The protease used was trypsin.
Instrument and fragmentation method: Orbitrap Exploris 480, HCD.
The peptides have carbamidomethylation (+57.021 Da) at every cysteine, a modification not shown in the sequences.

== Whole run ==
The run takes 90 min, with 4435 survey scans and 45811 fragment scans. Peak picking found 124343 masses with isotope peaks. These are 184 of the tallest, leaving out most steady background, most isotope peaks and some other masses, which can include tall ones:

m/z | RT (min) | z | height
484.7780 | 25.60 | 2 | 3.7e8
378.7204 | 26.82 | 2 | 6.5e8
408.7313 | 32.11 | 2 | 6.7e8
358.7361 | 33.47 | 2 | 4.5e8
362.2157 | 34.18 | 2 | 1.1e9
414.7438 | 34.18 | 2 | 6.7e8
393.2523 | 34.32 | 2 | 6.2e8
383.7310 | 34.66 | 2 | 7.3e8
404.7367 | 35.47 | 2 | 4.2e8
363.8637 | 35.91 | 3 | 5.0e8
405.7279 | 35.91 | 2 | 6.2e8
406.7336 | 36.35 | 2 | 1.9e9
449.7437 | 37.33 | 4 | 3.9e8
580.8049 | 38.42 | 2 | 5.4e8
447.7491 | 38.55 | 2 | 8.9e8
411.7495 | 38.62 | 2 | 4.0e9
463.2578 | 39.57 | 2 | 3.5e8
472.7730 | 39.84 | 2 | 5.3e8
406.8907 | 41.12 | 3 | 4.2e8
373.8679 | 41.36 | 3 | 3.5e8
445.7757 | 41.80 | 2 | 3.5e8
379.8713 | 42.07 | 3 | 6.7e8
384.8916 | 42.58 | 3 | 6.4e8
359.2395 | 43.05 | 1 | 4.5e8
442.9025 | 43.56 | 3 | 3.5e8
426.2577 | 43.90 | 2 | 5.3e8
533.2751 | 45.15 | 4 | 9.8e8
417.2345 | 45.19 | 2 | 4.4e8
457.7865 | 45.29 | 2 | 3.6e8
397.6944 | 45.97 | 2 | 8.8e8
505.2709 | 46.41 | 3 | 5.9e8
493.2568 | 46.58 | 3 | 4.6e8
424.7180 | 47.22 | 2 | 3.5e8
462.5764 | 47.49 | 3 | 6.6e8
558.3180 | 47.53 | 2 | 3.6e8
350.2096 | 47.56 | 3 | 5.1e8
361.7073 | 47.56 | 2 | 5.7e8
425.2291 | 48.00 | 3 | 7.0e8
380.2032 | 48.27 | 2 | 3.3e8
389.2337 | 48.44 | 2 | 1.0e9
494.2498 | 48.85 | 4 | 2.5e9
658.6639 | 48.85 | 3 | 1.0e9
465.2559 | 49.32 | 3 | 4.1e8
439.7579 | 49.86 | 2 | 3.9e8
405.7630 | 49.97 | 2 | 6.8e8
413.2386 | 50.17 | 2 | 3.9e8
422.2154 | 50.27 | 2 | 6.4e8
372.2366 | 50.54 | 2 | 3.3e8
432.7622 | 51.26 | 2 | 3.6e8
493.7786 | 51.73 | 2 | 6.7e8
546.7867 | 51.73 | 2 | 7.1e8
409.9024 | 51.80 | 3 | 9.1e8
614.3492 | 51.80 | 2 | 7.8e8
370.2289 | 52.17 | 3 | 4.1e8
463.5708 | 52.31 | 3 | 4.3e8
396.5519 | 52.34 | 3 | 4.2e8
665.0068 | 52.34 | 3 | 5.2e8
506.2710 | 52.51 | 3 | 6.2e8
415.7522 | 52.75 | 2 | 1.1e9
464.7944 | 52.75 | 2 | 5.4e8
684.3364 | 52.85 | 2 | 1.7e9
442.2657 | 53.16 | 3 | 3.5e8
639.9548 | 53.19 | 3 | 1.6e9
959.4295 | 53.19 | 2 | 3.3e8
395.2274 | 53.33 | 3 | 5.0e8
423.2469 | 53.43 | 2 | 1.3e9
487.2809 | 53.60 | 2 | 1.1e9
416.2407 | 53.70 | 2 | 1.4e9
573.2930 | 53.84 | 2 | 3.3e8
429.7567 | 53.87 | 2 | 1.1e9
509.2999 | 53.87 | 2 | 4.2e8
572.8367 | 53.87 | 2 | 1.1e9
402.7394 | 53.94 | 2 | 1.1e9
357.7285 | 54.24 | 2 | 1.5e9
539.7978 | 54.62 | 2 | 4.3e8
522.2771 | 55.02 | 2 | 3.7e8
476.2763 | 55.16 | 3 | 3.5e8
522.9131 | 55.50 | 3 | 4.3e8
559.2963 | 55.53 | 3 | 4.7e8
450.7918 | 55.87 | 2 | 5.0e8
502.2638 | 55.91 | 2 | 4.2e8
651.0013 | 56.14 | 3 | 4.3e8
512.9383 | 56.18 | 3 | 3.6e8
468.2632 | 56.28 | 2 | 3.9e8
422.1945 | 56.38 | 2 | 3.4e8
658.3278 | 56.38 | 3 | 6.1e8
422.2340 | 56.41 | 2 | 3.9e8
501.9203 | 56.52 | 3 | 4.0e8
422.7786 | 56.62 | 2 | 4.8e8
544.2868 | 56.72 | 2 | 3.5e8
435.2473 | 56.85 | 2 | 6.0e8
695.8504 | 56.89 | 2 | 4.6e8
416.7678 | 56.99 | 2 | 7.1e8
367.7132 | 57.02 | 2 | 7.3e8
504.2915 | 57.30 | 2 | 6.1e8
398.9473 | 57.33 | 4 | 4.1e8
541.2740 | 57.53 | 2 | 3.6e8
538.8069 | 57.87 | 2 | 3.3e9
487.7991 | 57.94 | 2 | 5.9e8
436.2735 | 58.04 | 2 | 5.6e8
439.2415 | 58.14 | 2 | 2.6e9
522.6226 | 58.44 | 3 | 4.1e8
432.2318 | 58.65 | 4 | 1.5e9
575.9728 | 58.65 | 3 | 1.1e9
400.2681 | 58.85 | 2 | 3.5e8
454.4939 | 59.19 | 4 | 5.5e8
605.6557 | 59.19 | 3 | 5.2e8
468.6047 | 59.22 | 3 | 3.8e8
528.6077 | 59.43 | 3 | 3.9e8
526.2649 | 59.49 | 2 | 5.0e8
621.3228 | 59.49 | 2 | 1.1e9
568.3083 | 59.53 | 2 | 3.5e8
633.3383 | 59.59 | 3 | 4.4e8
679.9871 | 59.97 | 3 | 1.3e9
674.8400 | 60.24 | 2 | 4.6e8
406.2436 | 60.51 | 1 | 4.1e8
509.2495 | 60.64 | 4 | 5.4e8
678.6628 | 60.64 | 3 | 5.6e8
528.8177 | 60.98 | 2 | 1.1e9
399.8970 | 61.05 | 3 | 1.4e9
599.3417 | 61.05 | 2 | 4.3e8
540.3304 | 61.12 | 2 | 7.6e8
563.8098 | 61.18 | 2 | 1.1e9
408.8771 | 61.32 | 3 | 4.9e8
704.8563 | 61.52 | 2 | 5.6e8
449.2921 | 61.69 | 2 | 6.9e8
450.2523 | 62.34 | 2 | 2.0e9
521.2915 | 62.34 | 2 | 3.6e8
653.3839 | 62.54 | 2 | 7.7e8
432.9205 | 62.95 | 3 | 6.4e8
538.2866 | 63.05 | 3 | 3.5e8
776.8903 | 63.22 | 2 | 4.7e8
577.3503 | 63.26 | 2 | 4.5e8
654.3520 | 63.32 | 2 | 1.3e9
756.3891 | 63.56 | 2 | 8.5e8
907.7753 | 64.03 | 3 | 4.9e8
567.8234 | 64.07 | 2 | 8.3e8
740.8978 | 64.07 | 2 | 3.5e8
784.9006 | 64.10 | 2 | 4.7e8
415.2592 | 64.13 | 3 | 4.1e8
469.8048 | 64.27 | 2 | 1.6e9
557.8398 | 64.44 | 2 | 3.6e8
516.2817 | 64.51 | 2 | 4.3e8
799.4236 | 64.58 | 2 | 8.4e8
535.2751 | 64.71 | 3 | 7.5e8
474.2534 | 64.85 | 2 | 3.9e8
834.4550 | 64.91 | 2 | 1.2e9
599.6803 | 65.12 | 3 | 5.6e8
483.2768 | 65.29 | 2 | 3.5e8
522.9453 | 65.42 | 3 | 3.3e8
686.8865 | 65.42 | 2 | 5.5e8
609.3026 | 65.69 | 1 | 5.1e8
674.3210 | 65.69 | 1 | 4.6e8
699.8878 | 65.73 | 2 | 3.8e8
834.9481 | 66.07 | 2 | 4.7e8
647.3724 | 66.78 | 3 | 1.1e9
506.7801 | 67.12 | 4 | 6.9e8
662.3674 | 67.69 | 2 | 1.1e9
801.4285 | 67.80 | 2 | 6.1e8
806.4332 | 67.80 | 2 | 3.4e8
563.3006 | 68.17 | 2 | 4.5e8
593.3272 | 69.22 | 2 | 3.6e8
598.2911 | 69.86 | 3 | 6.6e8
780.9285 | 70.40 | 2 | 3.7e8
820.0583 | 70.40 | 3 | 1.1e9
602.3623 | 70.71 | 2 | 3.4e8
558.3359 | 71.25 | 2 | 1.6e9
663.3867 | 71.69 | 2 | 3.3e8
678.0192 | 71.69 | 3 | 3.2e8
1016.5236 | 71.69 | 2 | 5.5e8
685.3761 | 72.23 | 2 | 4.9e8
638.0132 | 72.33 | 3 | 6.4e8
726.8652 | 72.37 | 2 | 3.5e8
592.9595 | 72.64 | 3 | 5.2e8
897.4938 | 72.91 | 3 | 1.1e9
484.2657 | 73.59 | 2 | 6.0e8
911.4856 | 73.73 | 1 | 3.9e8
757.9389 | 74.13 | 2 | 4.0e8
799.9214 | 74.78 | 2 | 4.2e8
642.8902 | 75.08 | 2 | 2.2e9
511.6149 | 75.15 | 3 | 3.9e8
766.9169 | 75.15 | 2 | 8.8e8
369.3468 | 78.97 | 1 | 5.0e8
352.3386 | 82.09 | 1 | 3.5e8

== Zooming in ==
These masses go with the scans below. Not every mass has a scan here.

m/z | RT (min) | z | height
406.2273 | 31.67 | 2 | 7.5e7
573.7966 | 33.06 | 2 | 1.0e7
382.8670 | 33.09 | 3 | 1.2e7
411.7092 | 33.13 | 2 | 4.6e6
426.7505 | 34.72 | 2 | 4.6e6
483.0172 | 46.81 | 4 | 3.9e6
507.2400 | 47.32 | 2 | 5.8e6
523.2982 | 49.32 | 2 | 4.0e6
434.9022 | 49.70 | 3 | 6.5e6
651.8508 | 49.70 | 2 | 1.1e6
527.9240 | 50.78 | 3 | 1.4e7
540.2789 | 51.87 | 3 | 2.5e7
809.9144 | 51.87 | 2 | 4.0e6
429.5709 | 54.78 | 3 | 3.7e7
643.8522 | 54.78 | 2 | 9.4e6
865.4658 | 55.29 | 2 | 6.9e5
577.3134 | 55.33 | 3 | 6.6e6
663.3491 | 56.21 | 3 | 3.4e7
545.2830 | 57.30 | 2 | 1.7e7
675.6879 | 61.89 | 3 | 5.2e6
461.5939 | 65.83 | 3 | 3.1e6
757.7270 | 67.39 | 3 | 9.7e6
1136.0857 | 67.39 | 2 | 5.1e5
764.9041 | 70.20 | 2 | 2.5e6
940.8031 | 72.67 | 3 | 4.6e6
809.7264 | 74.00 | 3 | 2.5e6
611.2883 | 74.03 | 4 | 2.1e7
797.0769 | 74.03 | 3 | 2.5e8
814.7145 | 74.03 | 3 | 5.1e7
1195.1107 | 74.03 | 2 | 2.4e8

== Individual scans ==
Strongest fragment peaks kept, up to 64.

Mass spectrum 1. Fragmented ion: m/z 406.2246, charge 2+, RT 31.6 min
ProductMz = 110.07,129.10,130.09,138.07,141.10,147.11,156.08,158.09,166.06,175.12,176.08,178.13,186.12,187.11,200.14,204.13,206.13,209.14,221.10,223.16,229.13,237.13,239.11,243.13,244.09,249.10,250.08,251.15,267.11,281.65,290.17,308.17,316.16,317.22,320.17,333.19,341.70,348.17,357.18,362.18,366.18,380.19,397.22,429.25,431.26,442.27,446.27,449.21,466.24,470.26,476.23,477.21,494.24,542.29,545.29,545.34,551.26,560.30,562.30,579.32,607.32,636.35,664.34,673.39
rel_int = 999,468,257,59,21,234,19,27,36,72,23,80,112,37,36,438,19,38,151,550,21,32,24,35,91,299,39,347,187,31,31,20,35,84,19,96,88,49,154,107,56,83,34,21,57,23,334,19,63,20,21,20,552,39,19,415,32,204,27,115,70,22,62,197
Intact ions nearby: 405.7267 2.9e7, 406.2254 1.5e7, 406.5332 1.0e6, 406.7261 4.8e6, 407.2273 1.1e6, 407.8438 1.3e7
What each peak is: 175.12 = y1, 333.19 = y3, 446.27 = y4, 545.34 = y5, 341.70 = y6++, 267.11 = b2, 366.18 = b3, 158.09 = y1-NH3, 229.13 = y2-NH3, 316.16 = y3-NH3, 429.25 = y4-NH3, 249.10 = b2-H2O, 348.17 = b3-H2O, 239.11 = a2, 397.22 = precursor-H2O++, 110.07 = immonium H
Peptide call: EHVLSAR, fairly confident, 90%
Probable second peptide in the scan: HIENIGK, charge 2, m/z 405.73; its peaks: 147.11 = y1, 204.13 = y2, 251.15 = b2, 317.22 = y3, 380.19 = b3, 431.26 = y4, 494.24 = b4, 560.30 = y5, 607.32 = b5, 664.34 = b6, 673.39 = y6

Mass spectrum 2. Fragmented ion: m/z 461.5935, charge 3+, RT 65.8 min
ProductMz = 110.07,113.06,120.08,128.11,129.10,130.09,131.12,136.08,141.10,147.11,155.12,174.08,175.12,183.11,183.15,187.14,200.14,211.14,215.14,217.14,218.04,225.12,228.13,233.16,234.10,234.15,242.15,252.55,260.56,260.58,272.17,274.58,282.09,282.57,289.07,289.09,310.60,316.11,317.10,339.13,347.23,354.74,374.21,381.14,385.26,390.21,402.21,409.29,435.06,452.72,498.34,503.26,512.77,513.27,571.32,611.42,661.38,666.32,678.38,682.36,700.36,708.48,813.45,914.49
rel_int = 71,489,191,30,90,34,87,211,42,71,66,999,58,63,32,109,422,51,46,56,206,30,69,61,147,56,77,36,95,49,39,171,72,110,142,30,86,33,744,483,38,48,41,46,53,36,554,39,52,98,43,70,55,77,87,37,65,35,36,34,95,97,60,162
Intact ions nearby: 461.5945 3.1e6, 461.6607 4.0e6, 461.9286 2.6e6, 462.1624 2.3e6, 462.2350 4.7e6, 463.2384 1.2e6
What each peak is: 147.11 = y1, 234.15 = y2, 347.23 = y3, 571.32 = y5, 700.36 = y6, 813.45 = y7, 914.49 = y8, 228.13 = b2, 129.10 = y1-H2O, 130.09 = y1-NH3, 682.36 = y6-H2O, 512.77 = y9-H2O++, 513.27 = y9-NH3++, 200.14 = a2, 110.07 = immonium H
Peptide call: NILQTLESHLSK, confident, 99%

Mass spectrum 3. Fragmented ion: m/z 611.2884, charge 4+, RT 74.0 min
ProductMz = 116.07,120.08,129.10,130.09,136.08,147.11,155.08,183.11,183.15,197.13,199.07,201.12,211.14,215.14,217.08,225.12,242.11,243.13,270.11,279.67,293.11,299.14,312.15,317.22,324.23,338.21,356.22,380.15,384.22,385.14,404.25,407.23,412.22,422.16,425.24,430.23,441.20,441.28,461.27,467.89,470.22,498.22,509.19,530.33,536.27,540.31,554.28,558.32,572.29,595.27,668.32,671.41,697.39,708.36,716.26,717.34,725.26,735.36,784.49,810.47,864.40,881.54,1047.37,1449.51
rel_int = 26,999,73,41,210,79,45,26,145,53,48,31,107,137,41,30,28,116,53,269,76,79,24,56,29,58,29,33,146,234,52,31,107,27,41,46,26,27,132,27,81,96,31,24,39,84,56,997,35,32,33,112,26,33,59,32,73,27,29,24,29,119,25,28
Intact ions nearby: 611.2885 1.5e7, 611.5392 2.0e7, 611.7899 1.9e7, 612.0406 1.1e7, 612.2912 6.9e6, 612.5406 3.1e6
What each peak is: 147.11 = y1, 317.22 = y3, 404.25 = y4, 461.27 = y5, 558.32 = y6, 279.67 = y6++, 671.41 = y7, 784.49 = y8, 881.54 = y9, 441.28 = y9++, 243.13 = b2, 356.22 = b3, 572.29 = b5, 735.36 = b6, 129.10 = y1-H2O, 130.09 = y1-NH3, 540.31 = y6-H2O, 225.12 = b2-H2O, 338.21 = b3-H2O, 425.24 = b4-H2O, 554.28 = b5-H2O, 717.34 = b6-H2O, 215.14 = a2, 155.08 = internal-PG, 183.11 = internal-LS-H2O, 183.15 = internal-IP-CO, 199.07 = internal-SE-H2O, 201.12 = internal-LS, 211.14 = internal-IP, 217.08 = internal-SE, 242.11 = internal-PGS, 270.11 = internal-PGD, 293.11 = internal-EY, 299.14 = internal-PGSG, 324.23 = internal-IPI, 380.15 = internal-SEY, 385.14 = internal-PGDD, 412.22 = internal-PGSGL, 441.20 = internal-DDIP, 498.22 = internal-PGDDI, 595.27 = internal-PGDDIP, 120.08 = immonium F, 136.08 = immonium Y
Peptide call: ELLSEYEFPGDDIPIIPGSGLK + an iron(III) ion in place of three protons (+52.911 Da) (site open), fairly confident, 90%

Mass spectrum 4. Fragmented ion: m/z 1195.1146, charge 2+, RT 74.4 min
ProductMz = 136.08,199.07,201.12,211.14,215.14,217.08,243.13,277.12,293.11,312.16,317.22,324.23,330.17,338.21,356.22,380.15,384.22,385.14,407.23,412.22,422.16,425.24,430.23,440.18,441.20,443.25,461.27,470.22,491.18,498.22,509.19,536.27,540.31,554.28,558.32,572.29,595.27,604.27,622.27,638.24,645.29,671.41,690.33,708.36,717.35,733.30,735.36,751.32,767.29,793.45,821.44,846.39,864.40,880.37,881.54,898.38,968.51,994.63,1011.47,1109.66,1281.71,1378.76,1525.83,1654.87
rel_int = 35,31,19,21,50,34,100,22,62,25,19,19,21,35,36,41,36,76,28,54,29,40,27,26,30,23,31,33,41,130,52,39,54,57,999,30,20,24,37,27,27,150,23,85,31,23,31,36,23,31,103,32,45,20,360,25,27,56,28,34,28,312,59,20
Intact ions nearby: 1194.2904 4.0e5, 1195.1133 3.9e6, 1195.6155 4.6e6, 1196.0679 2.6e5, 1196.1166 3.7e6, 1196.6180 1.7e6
Against scan 3, this peptide measures about 52.91 Da lighter. The peaks in common include scan 3's b3, b5, b6, y3, y5, y6, y7 and y9.
What each peak is: 317.22 = y3, 461.27 = y5, 558.32 = y6, 671.41 = y7, 881.54 = y9, 994.63 = y10, 1109.66 = y11, 1281.71 = y13, 1378.76 = y14, 1525.83 = y15, 1654.87 = y16, 243.13 = b2, 356.22 = b3, 443.25 = b4, 572.29 = b5, 735.36 = b6, 864.40 = b7, 1011.47 = b8, 540.31 = y6-H2O, 338.21 = b3-H2O, 425.24 = b4-H2O, 554.28 = b5-H2O, 717.35 = b6-H2O, 846.39 = b7-H2O, 215.14 = a2, 199.07 = internal-SE-H2O, 201.12 = internal-LS, 211.14 = internal-IP, 217.08 = internal-SE, 277.12 = internal-EF, 293.11 = internal-EY, 312.16 = internal-LSE-H2O, 324.23 = internal-IPI, 330.17 = internal-LSE, 380.15 = internal-SEY, 385.14 = internal-PGDD, 412.22 = internal-PGSGL, 422.16 = internal-EYE, 440.18 = internal-YEF, 441.20 = internal-DDIP, 498.22 = internal-PGDDI, 509.19 = internal-SEYE, 595.27 = internal-PGDDIP, 136.08 = immonium Y
Peptide call: ELLSEYEFPGDDIPIIPGSGLK, confident, 99%

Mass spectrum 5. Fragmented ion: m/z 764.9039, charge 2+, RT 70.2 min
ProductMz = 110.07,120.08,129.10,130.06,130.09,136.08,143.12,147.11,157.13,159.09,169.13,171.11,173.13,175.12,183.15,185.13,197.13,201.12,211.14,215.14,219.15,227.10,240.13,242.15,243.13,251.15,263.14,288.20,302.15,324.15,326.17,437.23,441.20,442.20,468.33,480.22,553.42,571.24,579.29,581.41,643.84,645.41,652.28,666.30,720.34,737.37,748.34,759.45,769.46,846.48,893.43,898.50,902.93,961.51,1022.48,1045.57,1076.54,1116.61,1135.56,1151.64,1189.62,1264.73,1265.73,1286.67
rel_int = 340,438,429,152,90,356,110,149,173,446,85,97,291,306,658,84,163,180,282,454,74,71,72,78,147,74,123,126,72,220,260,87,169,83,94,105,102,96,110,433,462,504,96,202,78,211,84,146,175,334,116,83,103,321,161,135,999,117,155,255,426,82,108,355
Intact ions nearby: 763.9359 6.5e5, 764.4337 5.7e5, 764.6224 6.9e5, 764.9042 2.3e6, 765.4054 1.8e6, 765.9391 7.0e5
What each peak is: 175.12 = y1, 288.20 = y2, 645.41 = y5, 759.45 = y6, 846.48 = y7, 961.51 = y8, 1076.54 = y9, 1189.62 = y10, 1286.67 = y11, 643.84 = y11++, 243.13 = b2, 215.14 = a2, 326.17 = internal-PLD, 441.20 = internal-PLDD, 120.08 = immonium F
Peptide call: ELPLDDSNPFILR, confident, 99%
Probable second peptide in the scan: LGIQAFEPVLVEGR, charge 2, m/z 764.43; its peaks: 171.11 = b2, 769.46 = y7, 898.50 = y8, 1045.57 = y9, 1116.61 = y10

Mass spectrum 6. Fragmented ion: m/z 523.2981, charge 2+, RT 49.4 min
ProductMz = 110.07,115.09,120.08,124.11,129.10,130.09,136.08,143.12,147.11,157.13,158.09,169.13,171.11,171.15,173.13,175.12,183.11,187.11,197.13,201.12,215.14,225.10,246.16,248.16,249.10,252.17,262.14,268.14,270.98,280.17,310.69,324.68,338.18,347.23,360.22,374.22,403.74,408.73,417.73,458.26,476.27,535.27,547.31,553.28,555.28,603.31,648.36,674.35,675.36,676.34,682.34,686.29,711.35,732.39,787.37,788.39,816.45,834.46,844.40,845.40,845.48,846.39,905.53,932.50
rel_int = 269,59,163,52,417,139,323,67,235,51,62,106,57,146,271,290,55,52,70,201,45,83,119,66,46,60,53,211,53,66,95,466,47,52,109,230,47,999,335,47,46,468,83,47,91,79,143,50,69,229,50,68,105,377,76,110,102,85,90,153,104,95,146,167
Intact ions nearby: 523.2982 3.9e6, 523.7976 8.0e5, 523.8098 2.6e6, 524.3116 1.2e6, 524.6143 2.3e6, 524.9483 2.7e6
What each peak is: 147.11 = y1, 248.16 = y2, 347.23 = y3, 476.27 = y4, 547.31 = y5, 675.36 = y6, 338.18 = y6++, 732.39 = y7, 845.48 = y8, 932.50 = y9, 201.12 = b2, 129.10 = y1-H2O, 130.09 = y1-NH3, 458.26 = y4-H2O, 183.11 = b2-H2O, 682.34 = b7-NH3, 173.13 = a2
Peptide call: LSLGQAEVTK, confident, 99%

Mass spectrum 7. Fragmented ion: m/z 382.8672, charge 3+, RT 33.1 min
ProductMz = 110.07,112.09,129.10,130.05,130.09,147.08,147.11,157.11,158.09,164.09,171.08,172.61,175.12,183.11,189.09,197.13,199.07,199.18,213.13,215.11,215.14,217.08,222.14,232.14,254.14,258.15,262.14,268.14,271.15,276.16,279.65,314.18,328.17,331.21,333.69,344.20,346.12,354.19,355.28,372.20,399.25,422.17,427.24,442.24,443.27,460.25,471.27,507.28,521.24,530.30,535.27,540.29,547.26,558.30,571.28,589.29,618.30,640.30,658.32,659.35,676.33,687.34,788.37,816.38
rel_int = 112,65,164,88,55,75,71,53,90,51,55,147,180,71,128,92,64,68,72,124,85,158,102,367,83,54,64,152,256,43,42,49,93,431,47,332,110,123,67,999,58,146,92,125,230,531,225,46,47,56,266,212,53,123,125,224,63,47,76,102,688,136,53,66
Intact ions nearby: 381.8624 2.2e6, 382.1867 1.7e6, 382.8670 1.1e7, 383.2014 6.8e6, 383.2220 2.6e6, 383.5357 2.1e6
What each peak is: 175.12 = y1, 232.14 = y2, 331.21 = y3, 460.25 = y4, 589.29 = y5, 676.33 = y6, 271.15 = b2, 372.20 = b3, 471.27 = b4, 558.30 = b5, 279.65 = b5++, 687.34 = b6, 816.38 = b7, 157.11 = y1-H2O, 158.09 = y1-NH3, 215.11 = y2-NH3, 314.18 = y3-NH3, 442.24 = y4-H2O, 571.28 = y5-H2O, 658.32 = y6-H2O, 354.19 = b3-H2O, 540.29 = b5-H2O, 344.20 = a3, 443.27 = a4, 530.30 = a5, 189.09 = internal-SE-CO, 199.07 = internal-SE-H2O, 217.08 = internal-SE, 346.12 = internal-SEE, 112.09 = immonium R-NH3
Peptide call: RNTVSEEVGR, confident, 99%

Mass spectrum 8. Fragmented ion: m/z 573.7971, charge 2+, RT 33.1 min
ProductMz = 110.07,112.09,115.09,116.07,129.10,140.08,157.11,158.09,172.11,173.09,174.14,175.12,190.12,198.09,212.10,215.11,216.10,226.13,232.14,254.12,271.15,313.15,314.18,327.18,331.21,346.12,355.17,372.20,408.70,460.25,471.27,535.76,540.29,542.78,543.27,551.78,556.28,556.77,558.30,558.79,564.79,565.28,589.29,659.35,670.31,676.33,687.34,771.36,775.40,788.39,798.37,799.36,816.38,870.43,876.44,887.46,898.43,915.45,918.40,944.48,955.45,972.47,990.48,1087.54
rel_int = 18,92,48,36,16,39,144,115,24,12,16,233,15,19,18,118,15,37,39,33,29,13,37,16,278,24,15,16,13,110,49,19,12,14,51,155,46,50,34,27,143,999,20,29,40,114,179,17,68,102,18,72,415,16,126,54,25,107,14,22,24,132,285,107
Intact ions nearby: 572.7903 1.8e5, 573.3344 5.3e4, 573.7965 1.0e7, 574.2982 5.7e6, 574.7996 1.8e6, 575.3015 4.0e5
Same neutral mass as scan 7, in a different charge state and at about the same time. Recurring here: that scan's b6, b7, y1, y2, y3, y4, y5 and y6.
What each peak is: 175.12 = y1, 232.14 = y2, 331.21 = y3, 460.25 = y4, 589.29 = y5, 676.33 = y6, 775.40 = y7, 876.44 = y8, 990.48 = y9, 271.15 = b2, 372.20 = b3, 471.27 = b4, 558.30 = b5, 687.34 = b6, 816.38 = b7, 408.70 = b7++, 915.45 = b8, 972.47 = b9, 157.11 = y1-H2O, 158.09 = y1-NH3, 215.11 = y2-NH3, 314.18 = y3-NH3, 254.12 = b2-NH3, 355.17 = b3-NH3, 540.29 = b5-H2O, 670.31 = b6-NH3, 798.37 = b7-H2O, 799.36 = b7-NH3, 898.43 = b8-NH3, 955.45 = b9-NH3, 659.35 = a6, 788.39 = a7, 887.46 = a8, 944.48 = a9, 564.79 = precursor-H2O++, 565.28 = precursor-NH3++, 198.09 = internal-NT-H2O, 216.10 = internal-NT, 346.12 = internal-SEE, 112.09 = immonium R-NH3
Peptide call: RNTVSEEVGR, confident, 99%

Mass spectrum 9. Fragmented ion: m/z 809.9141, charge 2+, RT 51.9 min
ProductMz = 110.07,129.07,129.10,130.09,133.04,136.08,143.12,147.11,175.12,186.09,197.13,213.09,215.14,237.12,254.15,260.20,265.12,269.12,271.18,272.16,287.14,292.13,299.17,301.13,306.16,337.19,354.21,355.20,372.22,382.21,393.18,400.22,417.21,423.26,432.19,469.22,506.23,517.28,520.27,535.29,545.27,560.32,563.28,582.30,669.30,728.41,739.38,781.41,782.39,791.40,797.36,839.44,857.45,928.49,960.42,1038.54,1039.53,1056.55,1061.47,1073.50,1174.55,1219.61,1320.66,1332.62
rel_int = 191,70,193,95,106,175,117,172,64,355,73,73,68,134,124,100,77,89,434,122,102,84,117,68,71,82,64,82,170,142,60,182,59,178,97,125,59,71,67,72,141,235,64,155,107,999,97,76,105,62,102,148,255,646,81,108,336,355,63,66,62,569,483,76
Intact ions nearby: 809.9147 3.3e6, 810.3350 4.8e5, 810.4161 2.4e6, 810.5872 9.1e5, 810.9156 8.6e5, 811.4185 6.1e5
What each peak is: 147.11 = y1, 260.20 = y2, 423.26 = y3, 560.32 = y4, 728.41 = y6, 857.45 = y7, 928.49 = y8, 1056.55 = y9, 1219.61 = y10, 1320.66 = y11, 781.41 = y14++, 129.07 = b2, 186.09 = b3, 299.17 = b4, 400.22 = b5, 563.28 = b6, 129.10 = y1-H2O, 130.09 = y1-NH3, 839.44 = y7-H2O, 1038.54 = y9-H2O, 1039.53 = y9-NH3, 520.27 = y9-NH3++, 382.21 = b5-H2O, 545.27 = b6-H2O, 271.18 = a4, 372.22 = a5, 535.29 = a6, 197.13 = internal-LT-H2O, 215.14 = internal-LT, 237.12 = internal-TY-CO, 254.15 = internal-GLT-H2O, 265.12 = internal-TY, 272.16 = internal-GLT, 292.13 = internal-YQ, 301.13 = internal-HY, 306.16 = internal-PAH, 393.18 = internal-TYQ, 469.22 = internal-PAHY, 582.30 = internal-PAHYL, 110.07 = immonium H, 136.08 = immonium Y
Peptide call: GAGLTYQAEPAHYLK, leaning, 70%; alternatively GAGITYQAEPAHYLK, doubtful, 30%
I/L variants: identical fragment masses.

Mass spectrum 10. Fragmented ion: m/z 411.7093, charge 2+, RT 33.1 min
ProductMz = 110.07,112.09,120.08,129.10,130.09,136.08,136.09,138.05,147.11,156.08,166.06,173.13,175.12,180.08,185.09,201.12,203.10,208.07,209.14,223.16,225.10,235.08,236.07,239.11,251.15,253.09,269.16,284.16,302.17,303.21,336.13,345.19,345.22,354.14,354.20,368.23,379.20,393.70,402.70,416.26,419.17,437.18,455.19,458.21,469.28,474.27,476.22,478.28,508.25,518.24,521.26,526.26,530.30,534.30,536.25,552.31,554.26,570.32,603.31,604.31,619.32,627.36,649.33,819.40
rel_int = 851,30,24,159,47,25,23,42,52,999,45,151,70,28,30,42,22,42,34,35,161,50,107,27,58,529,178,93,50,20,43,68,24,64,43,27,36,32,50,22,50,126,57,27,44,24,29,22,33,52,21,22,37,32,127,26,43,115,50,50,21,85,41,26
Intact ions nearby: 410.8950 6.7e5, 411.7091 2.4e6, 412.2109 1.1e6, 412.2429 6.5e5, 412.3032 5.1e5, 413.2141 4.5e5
What each peak is: 156.08 = y1, 269.16 = y2, 368.23 = y3, 469.28 = y4, 570.32 = y5, 354.20 = y6++, 253.09 = b2, 354.14 = b3, 455.19 = b4, 554.26 = b5, 251.15 = y2-H2O, 552.31 = y5-H2O, 345.19 = y6-H2O++, 235.08 = b2-H2O, 336.13 = b3-H2O, 437.18 = b4-H2O, 536.25 = b5-H2O, 649.33 = b6-H2O, 225.10 = a2, 526.26 = a5, 402.70 = precursor-H2O++, 173.13 = internal-TV-CO, 185.09 = internal-TT-H2O, 201.12 = internal-TV, 203.10 = internal-TT, 239.11 = internal-HT, 284.16 = internal-TTV-H2O, 302.17 = internal-TTV, 110.07 = immonium H
Peptide call: DHTTVLH, leaning, 70%; alternatively DHTTVIH, doubtful, 30%
I/L variants: identical fragment masses.

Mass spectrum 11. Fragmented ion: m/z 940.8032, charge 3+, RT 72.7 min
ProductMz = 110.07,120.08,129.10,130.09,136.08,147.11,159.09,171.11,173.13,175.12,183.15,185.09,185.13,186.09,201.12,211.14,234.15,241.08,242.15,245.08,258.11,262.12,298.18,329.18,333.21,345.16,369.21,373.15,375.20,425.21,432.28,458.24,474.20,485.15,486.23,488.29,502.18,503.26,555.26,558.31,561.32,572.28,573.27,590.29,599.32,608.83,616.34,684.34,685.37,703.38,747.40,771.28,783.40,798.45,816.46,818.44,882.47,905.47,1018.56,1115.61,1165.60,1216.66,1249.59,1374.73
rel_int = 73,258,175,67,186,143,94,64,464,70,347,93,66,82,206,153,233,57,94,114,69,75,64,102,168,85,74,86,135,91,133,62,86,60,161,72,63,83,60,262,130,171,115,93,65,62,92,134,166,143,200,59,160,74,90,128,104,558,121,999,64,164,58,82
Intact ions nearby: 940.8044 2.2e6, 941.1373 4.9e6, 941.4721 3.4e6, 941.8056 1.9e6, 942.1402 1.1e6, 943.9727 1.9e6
What each peak is: 147.11 = y1, 234.15 = y2, 333.21 = y3, 432.28 = y4, 561.32 = y5, 747.40 = y6, 818.44 = y7, 905.47 = y8, 1018.56 = y9, 1115.61 = y10, 558.31 = y10++, 1216.66 = y11, 608.83 = y11++, 1374.73 = y13, 201.12 = b2, 329.18 = b3, 590.29 = b6, 703.38 = b7, 816.46 = b8, 129.10 = y1-H2O, 130.09 = y1-NH3, 425.21 = b5-H2O, 572.28 = b6-H2O, 573.27 = b6-NH3, 685.37 = b7-H2O, 798.45 = b8-H2O, 173.13 = a2, 183.15 = internal-PI-CO, 186.09 = internal-QG, 211.14 = internal-PI, 242.15 = internal-IQ, 245.08 = internal-ED, 258.11 = internal-QE, 262.12 = internal-GGF, 298.18 = internal-PIS, 345.16 = internal-SAW, 369.21 = internal-PISA, 375.20 = internal-GGFL, 458.24 = internal-ISAW, 474.20 = internal-SAWE, 486.23 = internal-AWEV, 502.18 = internal-QEED, 684.34 = internal-PISAWE, 120.08 = immonium F, 159.09 = immonium W
Peptide call: SIQGGFLIQEEDEGTTPISAWEVVSK, confident, 99%

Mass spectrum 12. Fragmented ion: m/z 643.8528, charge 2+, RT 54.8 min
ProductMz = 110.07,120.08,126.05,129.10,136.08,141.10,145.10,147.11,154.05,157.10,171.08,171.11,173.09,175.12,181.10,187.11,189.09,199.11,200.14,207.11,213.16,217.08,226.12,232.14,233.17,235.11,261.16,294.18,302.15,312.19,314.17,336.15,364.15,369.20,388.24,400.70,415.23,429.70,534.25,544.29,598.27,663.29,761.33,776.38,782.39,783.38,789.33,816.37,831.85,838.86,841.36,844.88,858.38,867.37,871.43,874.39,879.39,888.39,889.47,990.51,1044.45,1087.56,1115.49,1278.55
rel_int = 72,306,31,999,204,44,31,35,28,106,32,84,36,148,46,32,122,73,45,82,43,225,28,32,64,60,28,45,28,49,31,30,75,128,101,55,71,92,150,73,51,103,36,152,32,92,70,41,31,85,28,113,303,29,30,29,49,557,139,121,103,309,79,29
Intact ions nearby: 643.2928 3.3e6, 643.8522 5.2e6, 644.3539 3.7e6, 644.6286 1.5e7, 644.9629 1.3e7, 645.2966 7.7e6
What each peak is: 175.12 = y1, 534.25 = y4, 663.29 = y5, 776.38 = y6, 889.47 = y7, 990.51 = y8, 1087.56 = y9, 544.29 = y9++, 200.14 = b2
Peptide call: AKPTLLEPMMR, confident, 99%
Probable second peptide in the scan: SEFLTAYAGEPYNDHGR, charge 3, m/z 642.96; its peaks: 217.08 = b2, 232.14 = y2, 364.15 = b3, 369.20 = y3, 598.27 = y5, 761.33 = y6, 858.38 = y7, 1044.45 = y9, 1115.49 = y10, 1278.55 = y11

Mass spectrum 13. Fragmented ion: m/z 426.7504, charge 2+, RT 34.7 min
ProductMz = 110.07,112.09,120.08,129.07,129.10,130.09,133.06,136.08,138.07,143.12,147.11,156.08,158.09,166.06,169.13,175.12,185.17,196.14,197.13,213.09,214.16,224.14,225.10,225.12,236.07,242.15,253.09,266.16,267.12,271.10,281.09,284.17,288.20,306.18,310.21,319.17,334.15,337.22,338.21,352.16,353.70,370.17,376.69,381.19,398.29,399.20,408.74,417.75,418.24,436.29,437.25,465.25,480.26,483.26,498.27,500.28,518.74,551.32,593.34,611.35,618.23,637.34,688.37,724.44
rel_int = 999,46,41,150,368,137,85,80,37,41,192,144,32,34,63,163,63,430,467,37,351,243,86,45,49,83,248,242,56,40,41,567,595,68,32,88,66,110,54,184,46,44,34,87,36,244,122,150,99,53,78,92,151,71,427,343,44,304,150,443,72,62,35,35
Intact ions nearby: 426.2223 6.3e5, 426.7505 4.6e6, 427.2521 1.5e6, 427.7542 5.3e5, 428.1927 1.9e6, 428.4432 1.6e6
What each peak is: 147.11 = y1, 284.17 = y2, 399.20 = y3, 498.27 = y4, 611.35 = y5, 306.18 = y5++, 724.44 = y6, 242.15 = b2, 353.70 = b6++, 129.10 = y1-H2O, 130.09 = y1-NH3, 266.16 = y2-H2O, 381.19 = y3-H2O, 480.26 = y4-H2O, 593.34 = y5-H2O, 224.14 = b2-H2O, 225.12 = b2-NH3, 337.22 = b3-H2O, 338.21 = b3-NH3, 436.29 = b4-H2O, 551.32 = b5-H2O, 688.37 = b6-H2O, 214.16 = a2, 417.75 = precursor-H2O++, 418.24 = precursor-NH3++, 225.10 = internal-DH-CO, 253.09 = internal-DH, 352.16 = internal-VDH, 465.25 = internal-IVDH, 110.07 = immonium H
Peptide call: QIIVDHK, confident, 99%

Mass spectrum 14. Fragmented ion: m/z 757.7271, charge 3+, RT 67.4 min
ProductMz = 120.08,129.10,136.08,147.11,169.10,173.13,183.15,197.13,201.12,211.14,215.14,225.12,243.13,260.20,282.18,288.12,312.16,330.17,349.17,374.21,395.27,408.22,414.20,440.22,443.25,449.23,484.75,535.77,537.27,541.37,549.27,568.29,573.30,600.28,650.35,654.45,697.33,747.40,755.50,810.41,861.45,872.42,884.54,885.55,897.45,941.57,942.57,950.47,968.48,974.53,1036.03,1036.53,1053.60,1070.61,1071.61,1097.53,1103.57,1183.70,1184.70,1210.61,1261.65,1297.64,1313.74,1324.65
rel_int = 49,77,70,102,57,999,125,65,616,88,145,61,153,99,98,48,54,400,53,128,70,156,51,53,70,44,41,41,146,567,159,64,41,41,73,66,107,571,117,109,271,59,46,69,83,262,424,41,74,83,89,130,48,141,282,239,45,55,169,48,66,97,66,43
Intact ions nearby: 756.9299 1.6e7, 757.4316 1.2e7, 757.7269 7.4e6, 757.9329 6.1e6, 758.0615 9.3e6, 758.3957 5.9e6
What each peak is: 147.11 = y1, 408.22 = y4, 537.27 = y5, 650.35 = y6, 747.40 = y7, 374.21 = y7++, 861.45 = y8, 974.53 = y9, 1103.57 = y10, 1261.65 = y12, 1036.03 = y19++, 201.12 = b2, 897.45 = b8, 449.23 = b8++, 1297.64 = b12, 129.10 = y1-H2O, 440.22 = b8-H2O++, 173.13 = a2, 183.15 = internal-LP-CO, 211.14 = internal-LP, 215.14 = internal-EI-CO, 225.12 = internal-EI-H2O, 243.13 = internal-EI, 288.12 = internal-SAE, 312.16 = internal-EIS-H2O, 330.17 = internal-EIS, 568.29 = internal-PLYGH, 697.33 = internal-PLYGHE, 120.08 = immonium F, 136.08 = immonium Y, 1036.53 = y19++ iso1
Peptide call: SLPLYGHEISAEINPLEGGFK, confident, 99%

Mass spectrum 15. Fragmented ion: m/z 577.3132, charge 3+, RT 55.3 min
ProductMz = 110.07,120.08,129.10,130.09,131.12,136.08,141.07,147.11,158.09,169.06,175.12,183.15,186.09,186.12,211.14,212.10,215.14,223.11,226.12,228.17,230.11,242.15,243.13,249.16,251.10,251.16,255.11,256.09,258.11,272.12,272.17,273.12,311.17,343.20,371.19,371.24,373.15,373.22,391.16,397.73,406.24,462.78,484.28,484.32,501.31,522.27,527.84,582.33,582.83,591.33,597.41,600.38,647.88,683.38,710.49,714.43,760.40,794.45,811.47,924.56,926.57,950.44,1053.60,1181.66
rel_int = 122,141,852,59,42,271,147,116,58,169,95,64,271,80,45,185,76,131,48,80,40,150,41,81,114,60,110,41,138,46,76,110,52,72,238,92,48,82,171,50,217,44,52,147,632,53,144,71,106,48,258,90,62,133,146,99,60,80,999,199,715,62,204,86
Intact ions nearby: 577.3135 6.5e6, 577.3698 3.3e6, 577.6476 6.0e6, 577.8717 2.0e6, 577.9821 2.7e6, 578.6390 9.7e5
What each peak is: 147.11 = y1, 501.31 = y4, 251.16 = y4++, 600.38 = y5, 714.43 = y6, 811.47 = y7, 406.24 = y7++, 924.56 = y8, 462.78 = y8++, 1053.60 = y9, 1181.66 = y10, 591.33 = y10++, 647.88 = y11++, 186.09 = b2, 273.12 = b3, 129.10 = y1-H2O, 130.09 = y1-NH3, 794.45 = y7-NH3, 397.73 = y7-NH3++, 582.33 = y10-H2O++, 582.83 = y10-NH3++, 169.06 = b2-NH3, 255.11 = b3-H2O, 256.09 = b3-NH3, 158.09 = a2, 183.15 = internal-LP-CO, 211.14 = internal-LP, 212.10 = internal-PN, 215.14 = internal-EL-CO, 223.11 = internal-SY-CO, 230.11 = internal-QE-CO, 242.15 = internal-LQ, 243.13 = internal-EL, 251.10 = internal-SY, 258.11 = internal-QE, 311.17 = internal-PNV, 371.19 = internal-LQE, 136.08 = immonium Y
Peptide call: ANSYLQELPNVPTRK, confident, 99%

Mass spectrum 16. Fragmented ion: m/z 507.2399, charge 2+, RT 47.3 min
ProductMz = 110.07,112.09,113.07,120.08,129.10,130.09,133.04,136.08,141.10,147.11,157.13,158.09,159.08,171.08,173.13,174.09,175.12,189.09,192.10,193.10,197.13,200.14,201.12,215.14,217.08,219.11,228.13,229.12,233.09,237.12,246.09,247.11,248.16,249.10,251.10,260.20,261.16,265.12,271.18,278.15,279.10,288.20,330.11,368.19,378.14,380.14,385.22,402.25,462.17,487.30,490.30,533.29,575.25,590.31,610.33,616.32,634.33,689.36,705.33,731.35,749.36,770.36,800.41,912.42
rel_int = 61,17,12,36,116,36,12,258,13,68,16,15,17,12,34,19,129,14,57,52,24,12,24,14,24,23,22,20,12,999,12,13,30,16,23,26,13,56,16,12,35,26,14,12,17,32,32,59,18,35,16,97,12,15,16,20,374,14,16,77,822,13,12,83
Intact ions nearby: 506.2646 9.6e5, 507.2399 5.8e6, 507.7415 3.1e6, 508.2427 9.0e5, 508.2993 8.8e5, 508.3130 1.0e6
What each peak is: 175.12 = y1, 288.20 = y2, 402.25 = y3, 533.29 = y4, 634.33 = y5, 749.36 = y6, 912.42 = y7, 265.12 = b2, 380.14 = b3, 158.09 = y1-NH3, 271.18 = y2-NH3, 385.22 = y3-NH3, 616.32 = y5-H2O, 731.35 = y6-H2O, 247.11 = b2-H2O, 237.12 = a2, 189.09 = internal-DT-CO, 200.14 = internal-NL-CO, 217.08 = internal-DT, 228.13 = internal-NL, 233.09 = internal-TM, 246.09 = internal-MN, 251.10 = internal-YD-CO, 279.10 = internal-YD, 462.17 = internal-DTMN, 112.09 = immonium R-NH3, 136.08 = immonium Y
Peptide call: TYDTMNLR, confident, 99%

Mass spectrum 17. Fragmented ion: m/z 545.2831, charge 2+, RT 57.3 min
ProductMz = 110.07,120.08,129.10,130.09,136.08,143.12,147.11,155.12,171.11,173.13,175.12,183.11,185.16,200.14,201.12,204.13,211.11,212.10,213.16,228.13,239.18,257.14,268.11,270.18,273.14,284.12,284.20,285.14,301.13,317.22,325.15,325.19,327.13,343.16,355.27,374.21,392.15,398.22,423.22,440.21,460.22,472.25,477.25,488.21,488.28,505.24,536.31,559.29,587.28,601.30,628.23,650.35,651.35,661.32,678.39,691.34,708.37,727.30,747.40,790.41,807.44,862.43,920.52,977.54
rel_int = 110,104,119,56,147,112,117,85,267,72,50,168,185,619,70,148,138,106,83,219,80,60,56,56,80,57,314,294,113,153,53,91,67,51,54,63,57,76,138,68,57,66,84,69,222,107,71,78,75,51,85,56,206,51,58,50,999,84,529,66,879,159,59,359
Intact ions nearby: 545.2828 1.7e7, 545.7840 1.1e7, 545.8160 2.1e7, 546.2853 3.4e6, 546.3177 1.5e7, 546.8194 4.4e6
What each peak is: 147.11 = y1, 423.22 = y3, 536.31 = y4, 650.35 = y5, 747.40 = y6, 374.21 = y6++, 862.43 = y7, 228.13 = b2, 343.16 = b3, 440.21 = b4, 129.10 = y1-H2O, 130.09 = y1-NH3, 211.11 = b2-NH3, 325.15 = b3-H2O, 200.14 = a2, 325.19 = internal-PNL, 327.13 = internal-DPN, 472.25 = internal-PNLF, 601.30 = internal-PNLFE, 120.08 = immonium F
Peptide call: NLDPNLFEK, confident, 99%

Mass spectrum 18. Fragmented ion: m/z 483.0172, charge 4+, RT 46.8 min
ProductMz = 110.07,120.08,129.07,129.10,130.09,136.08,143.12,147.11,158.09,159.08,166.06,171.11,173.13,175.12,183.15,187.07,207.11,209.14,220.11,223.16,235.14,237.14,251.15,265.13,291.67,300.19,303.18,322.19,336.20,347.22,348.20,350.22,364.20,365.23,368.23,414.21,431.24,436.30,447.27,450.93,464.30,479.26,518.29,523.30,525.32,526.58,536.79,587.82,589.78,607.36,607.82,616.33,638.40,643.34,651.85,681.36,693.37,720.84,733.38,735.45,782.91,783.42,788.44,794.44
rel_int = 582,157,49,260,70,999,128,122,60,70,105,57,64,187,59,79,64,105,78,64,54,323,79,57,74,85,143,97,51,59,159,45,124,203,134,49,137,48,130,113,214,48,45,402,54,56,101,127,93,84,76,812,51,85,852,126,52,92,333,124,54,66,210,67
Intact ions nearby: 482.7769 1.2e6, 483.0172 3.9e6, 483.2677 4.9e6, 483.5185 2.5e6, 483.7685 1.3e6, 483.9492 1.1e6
What each peak is: 175.12 = y1, 303.18 = y3, 431.24 = y4, 788.44 = y7, 523.30 = y9++, 587.82 = y10++, 616.33 = y11++, 651.85 = y12++, 733.38 = y13++, 782.91 = y14++, 365.23 = b3, 464.30 = b4, 693.37 = b12++, 158.09 = y1-NH3, 414.21 = y4-NH3, 607.82 = y11-NH3++, 643.34 = y12-NH3++, 347.22 = b3-H2O, 348.20 = b3-NH3, 447.27 = b4-NH3, 436.30 = a4, 129.07 = internal-AG, 159.08 = internal-GE-CO, 187.07 = internal-GE, 336.20 = internal-VHV, 110.07 = immonium H, 120.08 = immonium F, 136.08 = immonium Y, 783.42 = y14++ iso1
Peptide call: KVHVYAGETRPFLQGAR, confident, 99%
Probable second peptide in the scan: VHILDHPLIQHK, charge 3, m/z 483.95; its peaks: 147.11 = y1, 237.14 = b2, 350.22 = b3, 525.32 = y4, 638.40 = y5, 735.45 = y6

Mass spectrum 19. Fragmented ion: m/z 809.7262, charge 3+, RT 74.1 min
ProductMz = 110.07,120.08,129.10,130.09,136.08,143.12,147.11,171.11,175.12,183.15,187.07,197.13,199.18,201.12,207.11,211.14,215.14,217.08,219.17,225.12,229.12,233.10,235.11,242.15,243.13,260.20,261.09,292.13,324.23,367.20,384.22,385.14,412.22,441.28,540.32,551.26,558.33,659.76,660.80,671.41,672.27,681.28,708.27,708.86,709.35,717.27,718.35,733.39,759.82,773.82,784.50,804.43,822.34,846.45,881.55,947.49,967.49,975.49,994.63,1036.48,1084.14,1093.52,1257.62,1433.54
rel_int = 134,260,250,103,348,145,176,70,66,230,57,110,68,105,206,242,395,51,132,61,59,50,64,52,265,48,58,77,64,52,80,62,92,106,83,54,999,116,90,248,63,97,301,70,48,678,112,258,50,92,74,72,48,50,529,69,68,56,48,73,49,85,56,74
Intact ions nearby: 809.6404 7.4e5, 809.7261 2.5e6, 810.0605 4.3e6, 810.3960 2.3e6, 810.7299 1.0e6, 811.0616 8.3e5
What each peak is: 147.11 = y1, 260.20 = y2, 558.33 = y6, 671.41 = y7, 784.50 = y8, 881.55 = y9, 441.28 = y9++, 994.63 = y10, 708.86 = y14++, 1036.48 = y19++, 243.13 = b2, 1433.54 = b12, 129.10 = y1-H2O, 130.09 = y1-NH3, 540.32 = y6-H2O, 225.12 = b2-H2O, 215.14 = a2, 143.12 = internal-GL-CO, 171.11 = internal-GL, 183.15 = internal-IP-CO, 201.12 = internal-LS, 211.14 = internal-IP, 217.08 = internal-SE, 229.12 = internal-DI, 324.23 = internal-IPI, 412.22 = internal-PGSGL, 120.08 = immonium F, 136.08 = immonium Y
Peptide call: ELLSEYEFPGDDIPIIPGSGLK + a calcium ion in place of two protons (+37.947 Da) (site open), tentative, 40%

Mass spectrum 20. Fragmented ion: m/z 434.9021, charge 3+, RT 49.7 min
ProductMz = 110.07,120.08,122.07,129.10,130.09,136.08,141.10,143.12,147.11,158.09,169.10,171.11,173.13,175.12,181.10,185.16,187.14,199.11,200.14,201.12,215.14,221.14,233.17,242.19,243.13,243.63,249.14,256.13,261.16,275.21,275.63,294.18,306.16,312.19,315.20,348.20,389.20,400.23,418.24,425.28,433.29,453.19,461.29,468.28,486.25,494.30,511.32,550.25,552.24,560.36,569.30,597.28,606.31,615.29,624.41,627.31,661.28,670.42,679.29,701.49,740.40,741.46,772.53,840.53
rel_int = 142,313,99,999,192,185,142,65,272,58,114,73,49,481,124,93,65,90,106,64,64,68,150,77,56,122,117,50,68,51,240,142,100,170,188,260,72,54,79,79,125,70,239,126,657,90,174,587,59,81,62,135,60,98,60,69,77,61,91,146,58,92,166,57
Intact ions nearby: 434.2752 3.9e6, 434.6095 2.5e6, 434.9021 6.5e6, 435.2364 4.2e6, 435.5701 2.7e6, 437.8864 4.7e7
Against scan 12, the neutral mass is about 15.99 Da heavier. Shared peaks include that scan's b2 and y1. Moved by the same mass: that scan's y4 to 550.25, y5 to 679.29.
What each peak is: 175.12 = y1, 306.16 = y2, 453.19 = y3, 550.25 = y4, 275.63 = y4++, 679.29 = y5, 200.14 = b2, 511.32 = b5, 624.41 = b6, 158.09 = y1-NH3, 389.20 = y3-CH4SO, 486.25 = y4-CH4SO, 243.63 = y4-CH4SO++, 615.29 = y5-CH4SO, 661.28 = y5-H2O, 494.30 = b5-NH3, 294.18 = internal-PTL-H2O, 312.19 = internal-PTL, 425.28 = internal-PTLL
Peptide call: AKPTLLEPM[Oxidation]MR, fairly confident, 85%; alternatively AKPTLLEPMM[Oxidation]R, doubtful, 10%
These differ only in where the modification sits.

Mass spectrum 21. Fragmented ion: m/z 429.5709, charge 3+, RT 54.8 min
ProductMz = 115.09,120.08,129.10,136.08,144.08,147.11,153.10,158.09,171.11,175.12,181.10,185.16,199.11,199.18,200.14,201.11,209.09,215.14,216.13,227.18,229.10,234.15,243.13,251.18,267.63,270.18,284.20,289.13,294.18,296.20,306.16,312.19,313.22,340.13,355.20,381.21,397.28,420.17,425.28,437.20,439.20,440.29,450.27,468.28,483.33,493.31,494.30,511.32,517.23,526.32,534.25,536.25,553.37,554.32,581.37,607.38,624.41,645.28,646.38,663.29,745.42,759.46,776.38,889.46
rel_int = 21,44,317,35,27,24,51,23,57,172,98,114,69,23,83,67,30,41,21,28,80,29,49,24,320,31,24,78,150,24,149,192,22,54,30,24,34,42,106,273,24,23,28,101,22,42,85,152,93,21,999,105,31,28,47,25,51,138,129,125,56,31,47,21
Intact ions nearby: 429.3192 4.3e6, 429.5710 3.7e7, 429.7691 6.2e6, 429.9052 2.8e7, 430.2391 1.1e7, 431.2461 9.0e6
The same neutral mass as scan 12, at another charge and at about the same time. Recurring here: that scan's b2, y1, y4, y5, y6 and y7.
What each peak is: 175.12 = y1, 306.16 = y2, 437.20 = y3, 534.25 = y4, 267.63 = y4++, 663.29 = y5, 776.38 = y6, 889.46 = y7, 200.14 = b2, 511.32 = b5, 624.41 = b6, 158.09 = y1-NH3, 289.13 = y2-NH3, 420.17 = y3-NH3, 517.23 = y4-NH3, 645.28 = y5-H2O, 381.21 = b4-NH3, 493.31 = b5-H2O, 494.30 = b5-NH3, 607.38 = b6-NH3, 483.33 = a5, 171.11 = internal-PT-CO, 181.10 = internal-PT-H2O, 199.11 = internal-PT, 199.18 = internal-LL-CO, 201.11 = internal-PM-CO, 215.14 = internal-TL, 227.18 = internal-LL, 229.10 = internal-PM, 243.13 = internal-LE, 294.18 = internal-PTL-H2O, 312.19 = internal-PTL, 425.28 = internal-PTLL, 440.29 = internal-KPTL, 554.32 = internal-PTLLE
Peptide call: AKPTLLEPMMR, fairly confident, 95%

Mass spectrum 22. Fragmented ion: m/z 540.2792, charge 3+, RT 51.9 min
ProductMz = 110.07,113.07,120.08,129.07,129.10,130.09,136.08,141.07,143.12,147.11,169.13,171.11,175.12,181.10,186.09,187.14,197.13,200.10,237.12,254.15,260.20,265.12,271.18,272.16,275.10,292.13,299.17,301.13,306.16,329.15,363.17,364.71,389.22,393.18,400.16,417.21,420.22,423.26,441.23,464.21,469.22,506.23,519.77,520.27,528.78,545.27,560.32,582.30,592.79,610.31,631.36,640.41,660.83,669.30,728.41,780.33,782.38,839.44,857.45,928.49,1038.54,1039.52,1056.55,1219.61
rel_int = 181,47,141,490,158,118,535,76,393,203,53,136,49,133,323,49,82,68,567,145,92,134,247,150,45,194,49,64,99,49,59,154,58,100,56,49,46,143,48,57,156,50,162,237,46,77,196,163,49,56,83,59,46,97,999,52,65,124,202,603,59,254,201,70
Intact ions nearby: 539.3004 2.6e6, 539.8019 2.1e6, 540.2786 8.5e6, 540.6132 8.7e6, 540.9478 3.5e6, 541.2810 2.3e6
What each peak is: 147.11 = y1, 260.20 = y2, 423.26 = y3, 560.32 = y4, 631.36 = y5, 728.41 = y6, 364.71 = y6++, 857.45 = y7, 928.49 = y8, 1056.55 = y9, 528.78 = y9++, 1219.61 = y10, 610.31 = y10++, 660.83 = y11++, 129.07 = b2, 186.09 = b3, 299.17 = b4, 129.10 = y1-H2O, 130.09 = y1-NH3, 839.44 = y7-H2O, 420.22 = y7-H2O++, 1038.54 = y9-H2O, 1039.52 = y9-NH3, 519.77 = y9-H2O++, 520.27 = y9-NH3++, 545.27 = b6-H2O, 271.18 = a4, 143.12 = internal-GL-CO, 171.11 = internal-GL, 200.10 = internal-QA, 237.12 = internal-TY-CO, 254.15 = internal-GLT-H2O, 265.12 = internal-TY, 272.16 = internal-GLT, 292.13 = internal-YQ, 301.13 = internal-HY, 306.16 = internal-PAH, 329.15 = internal-QAE, 363.17 = internal-YQA, 393.18 = internal-TYQ, 464.21 = internal-TYQA, 469.22 = internal-PAHY, 582.30 = internal-PAHYL, 110.07 = immonium H, 136.08 = immonium Y
Peptide call: GAGLTYQAEPAHYLK, leaning, 70%; alternatively GAGITYQAEPAHYLK, doubtful, 30%
I/L variants: identical fragment masses.

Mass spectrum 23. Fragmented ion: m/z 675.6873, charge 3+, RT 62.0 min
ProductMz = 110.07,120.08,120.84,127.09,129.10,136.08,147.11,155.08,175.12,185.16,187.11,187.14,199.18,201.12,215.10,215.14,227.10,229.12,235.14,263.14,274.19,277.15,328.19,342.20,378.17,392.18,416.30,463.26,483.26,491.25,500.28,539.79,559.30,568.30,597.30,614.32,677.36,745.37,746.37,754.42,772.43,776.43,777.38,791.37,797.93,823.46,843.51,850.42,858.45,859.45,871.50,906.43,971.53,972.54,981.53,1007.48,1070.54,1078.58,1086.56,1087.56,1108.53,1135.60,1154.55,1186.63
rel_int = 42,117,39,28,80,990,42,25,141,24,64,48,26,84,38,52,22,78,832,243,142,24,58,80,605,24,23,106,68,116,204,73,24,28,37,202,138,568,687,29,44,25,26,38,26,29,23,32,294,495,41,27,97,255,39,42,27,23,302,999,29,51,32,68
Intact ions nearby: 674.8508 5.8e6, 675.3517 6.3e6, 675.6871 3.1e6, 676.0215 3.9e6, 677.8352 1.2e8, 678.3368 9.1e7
What each peak is: 147.11 = y1, 416.30 = y3, 906.43 = y7, 1007.48 = y8, 1154.55 = y9, 772.43 = b8, 871.50 = b9, 129.10 = y1-H2O, 127.09 = b2-NH3++, 754.42 = b8-H2O, 843.51 = a9, 120.08 = immonium F
Peptide call: RLSSLGASVFTEMDDLRK, fairly confident, 90%
Probable second peptide in the scan: YVDLIMNPEVR, charge 2, m/z 674.85; its peaks: 175.12 = y1, 263.14 = b2, 274.19 = y2, 378.17 = b3, 491.25 = b4, 500.28 = y4, 614.32 = y5, 745.37 = y6, 858.45 = y7, 971.53 = y8, 1086.56 = y9

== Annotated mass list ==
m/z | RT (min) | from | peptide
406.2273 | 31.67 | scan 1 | EHVLSAR
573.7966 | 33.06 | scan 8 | RNTVSEEVGR
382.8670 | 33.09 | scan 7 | RNTVSEEVGR
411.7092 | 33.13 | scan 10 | DHTTVLH (I or L uncertain)
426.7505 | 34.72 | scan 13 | QIIVDHK
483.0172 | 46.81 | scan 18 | KVHVYAGETRPFLQGAR
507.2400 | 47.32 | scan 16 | TYDTMNLR
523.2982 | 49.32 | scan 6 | LSLGQAEVTK
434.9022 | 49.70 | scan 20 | AKPTLLEPM[Oxidation]MR (site uncertain)
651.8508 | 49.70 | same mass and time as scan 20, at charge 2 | AKPTLLEPM[Oxidation]MR (site uncertain)
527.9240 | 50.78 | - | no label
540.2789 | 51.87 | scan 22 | GAGLTYQAEPAHYLK (I or L uncertain)
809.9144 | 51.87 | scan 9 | GAGLTYQAEPAHYLK (I or L uncertain)
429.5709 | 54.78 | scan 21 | AKPTLLEPMMR
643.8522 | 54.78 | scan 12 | AKPTLLEPMMR
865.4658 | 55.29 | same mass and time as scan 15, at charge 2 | ANSYLQELPNVPTRK
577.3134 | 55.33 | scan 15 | ANSYLQELPNVPTRK
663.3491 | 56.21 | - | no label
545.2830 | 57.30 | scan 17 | NLDPNLFEK
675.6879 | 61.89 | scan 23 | RLSSLGASVFTEMDDLRK
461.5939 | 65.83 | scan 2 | NILQTLESHLSK
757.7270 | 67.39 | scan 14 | SLPLYGHEISAEINPLEGGFK
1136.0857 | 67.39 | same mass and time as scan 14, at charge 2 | SLPLYGHEISAEINPLEGGFK
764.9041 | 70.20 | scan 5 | ELPLDDSNPFILR
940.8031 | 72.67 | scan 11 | SIQGGFLIQEEDEGTTPISAWEVVSK
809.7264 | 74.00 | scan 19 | ELLSEYEFPGDDIPIIPGSGLK + a calcium ion in place of two protons (+37.947 Da) (site open) (only a guess)
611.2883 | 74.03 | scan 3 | ELLSEYEFPGDDIPIIPGSGLK plus an iron(III) ion in place of three protons (+52.911 Da), site not determined
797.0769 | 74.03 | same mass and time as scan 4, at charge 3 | ELLSEYEFPGDDIPIIPGSGLK
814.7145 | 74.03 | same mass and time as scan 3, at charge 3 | ELLSEYEFPGDDIPIIPGSGLK, carrying an iron(III) ion in place of three protons (+52.911 Da) at an undetermined site
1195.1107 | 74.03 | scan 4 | ELLSEYEFPGDDIPIIPGSGLK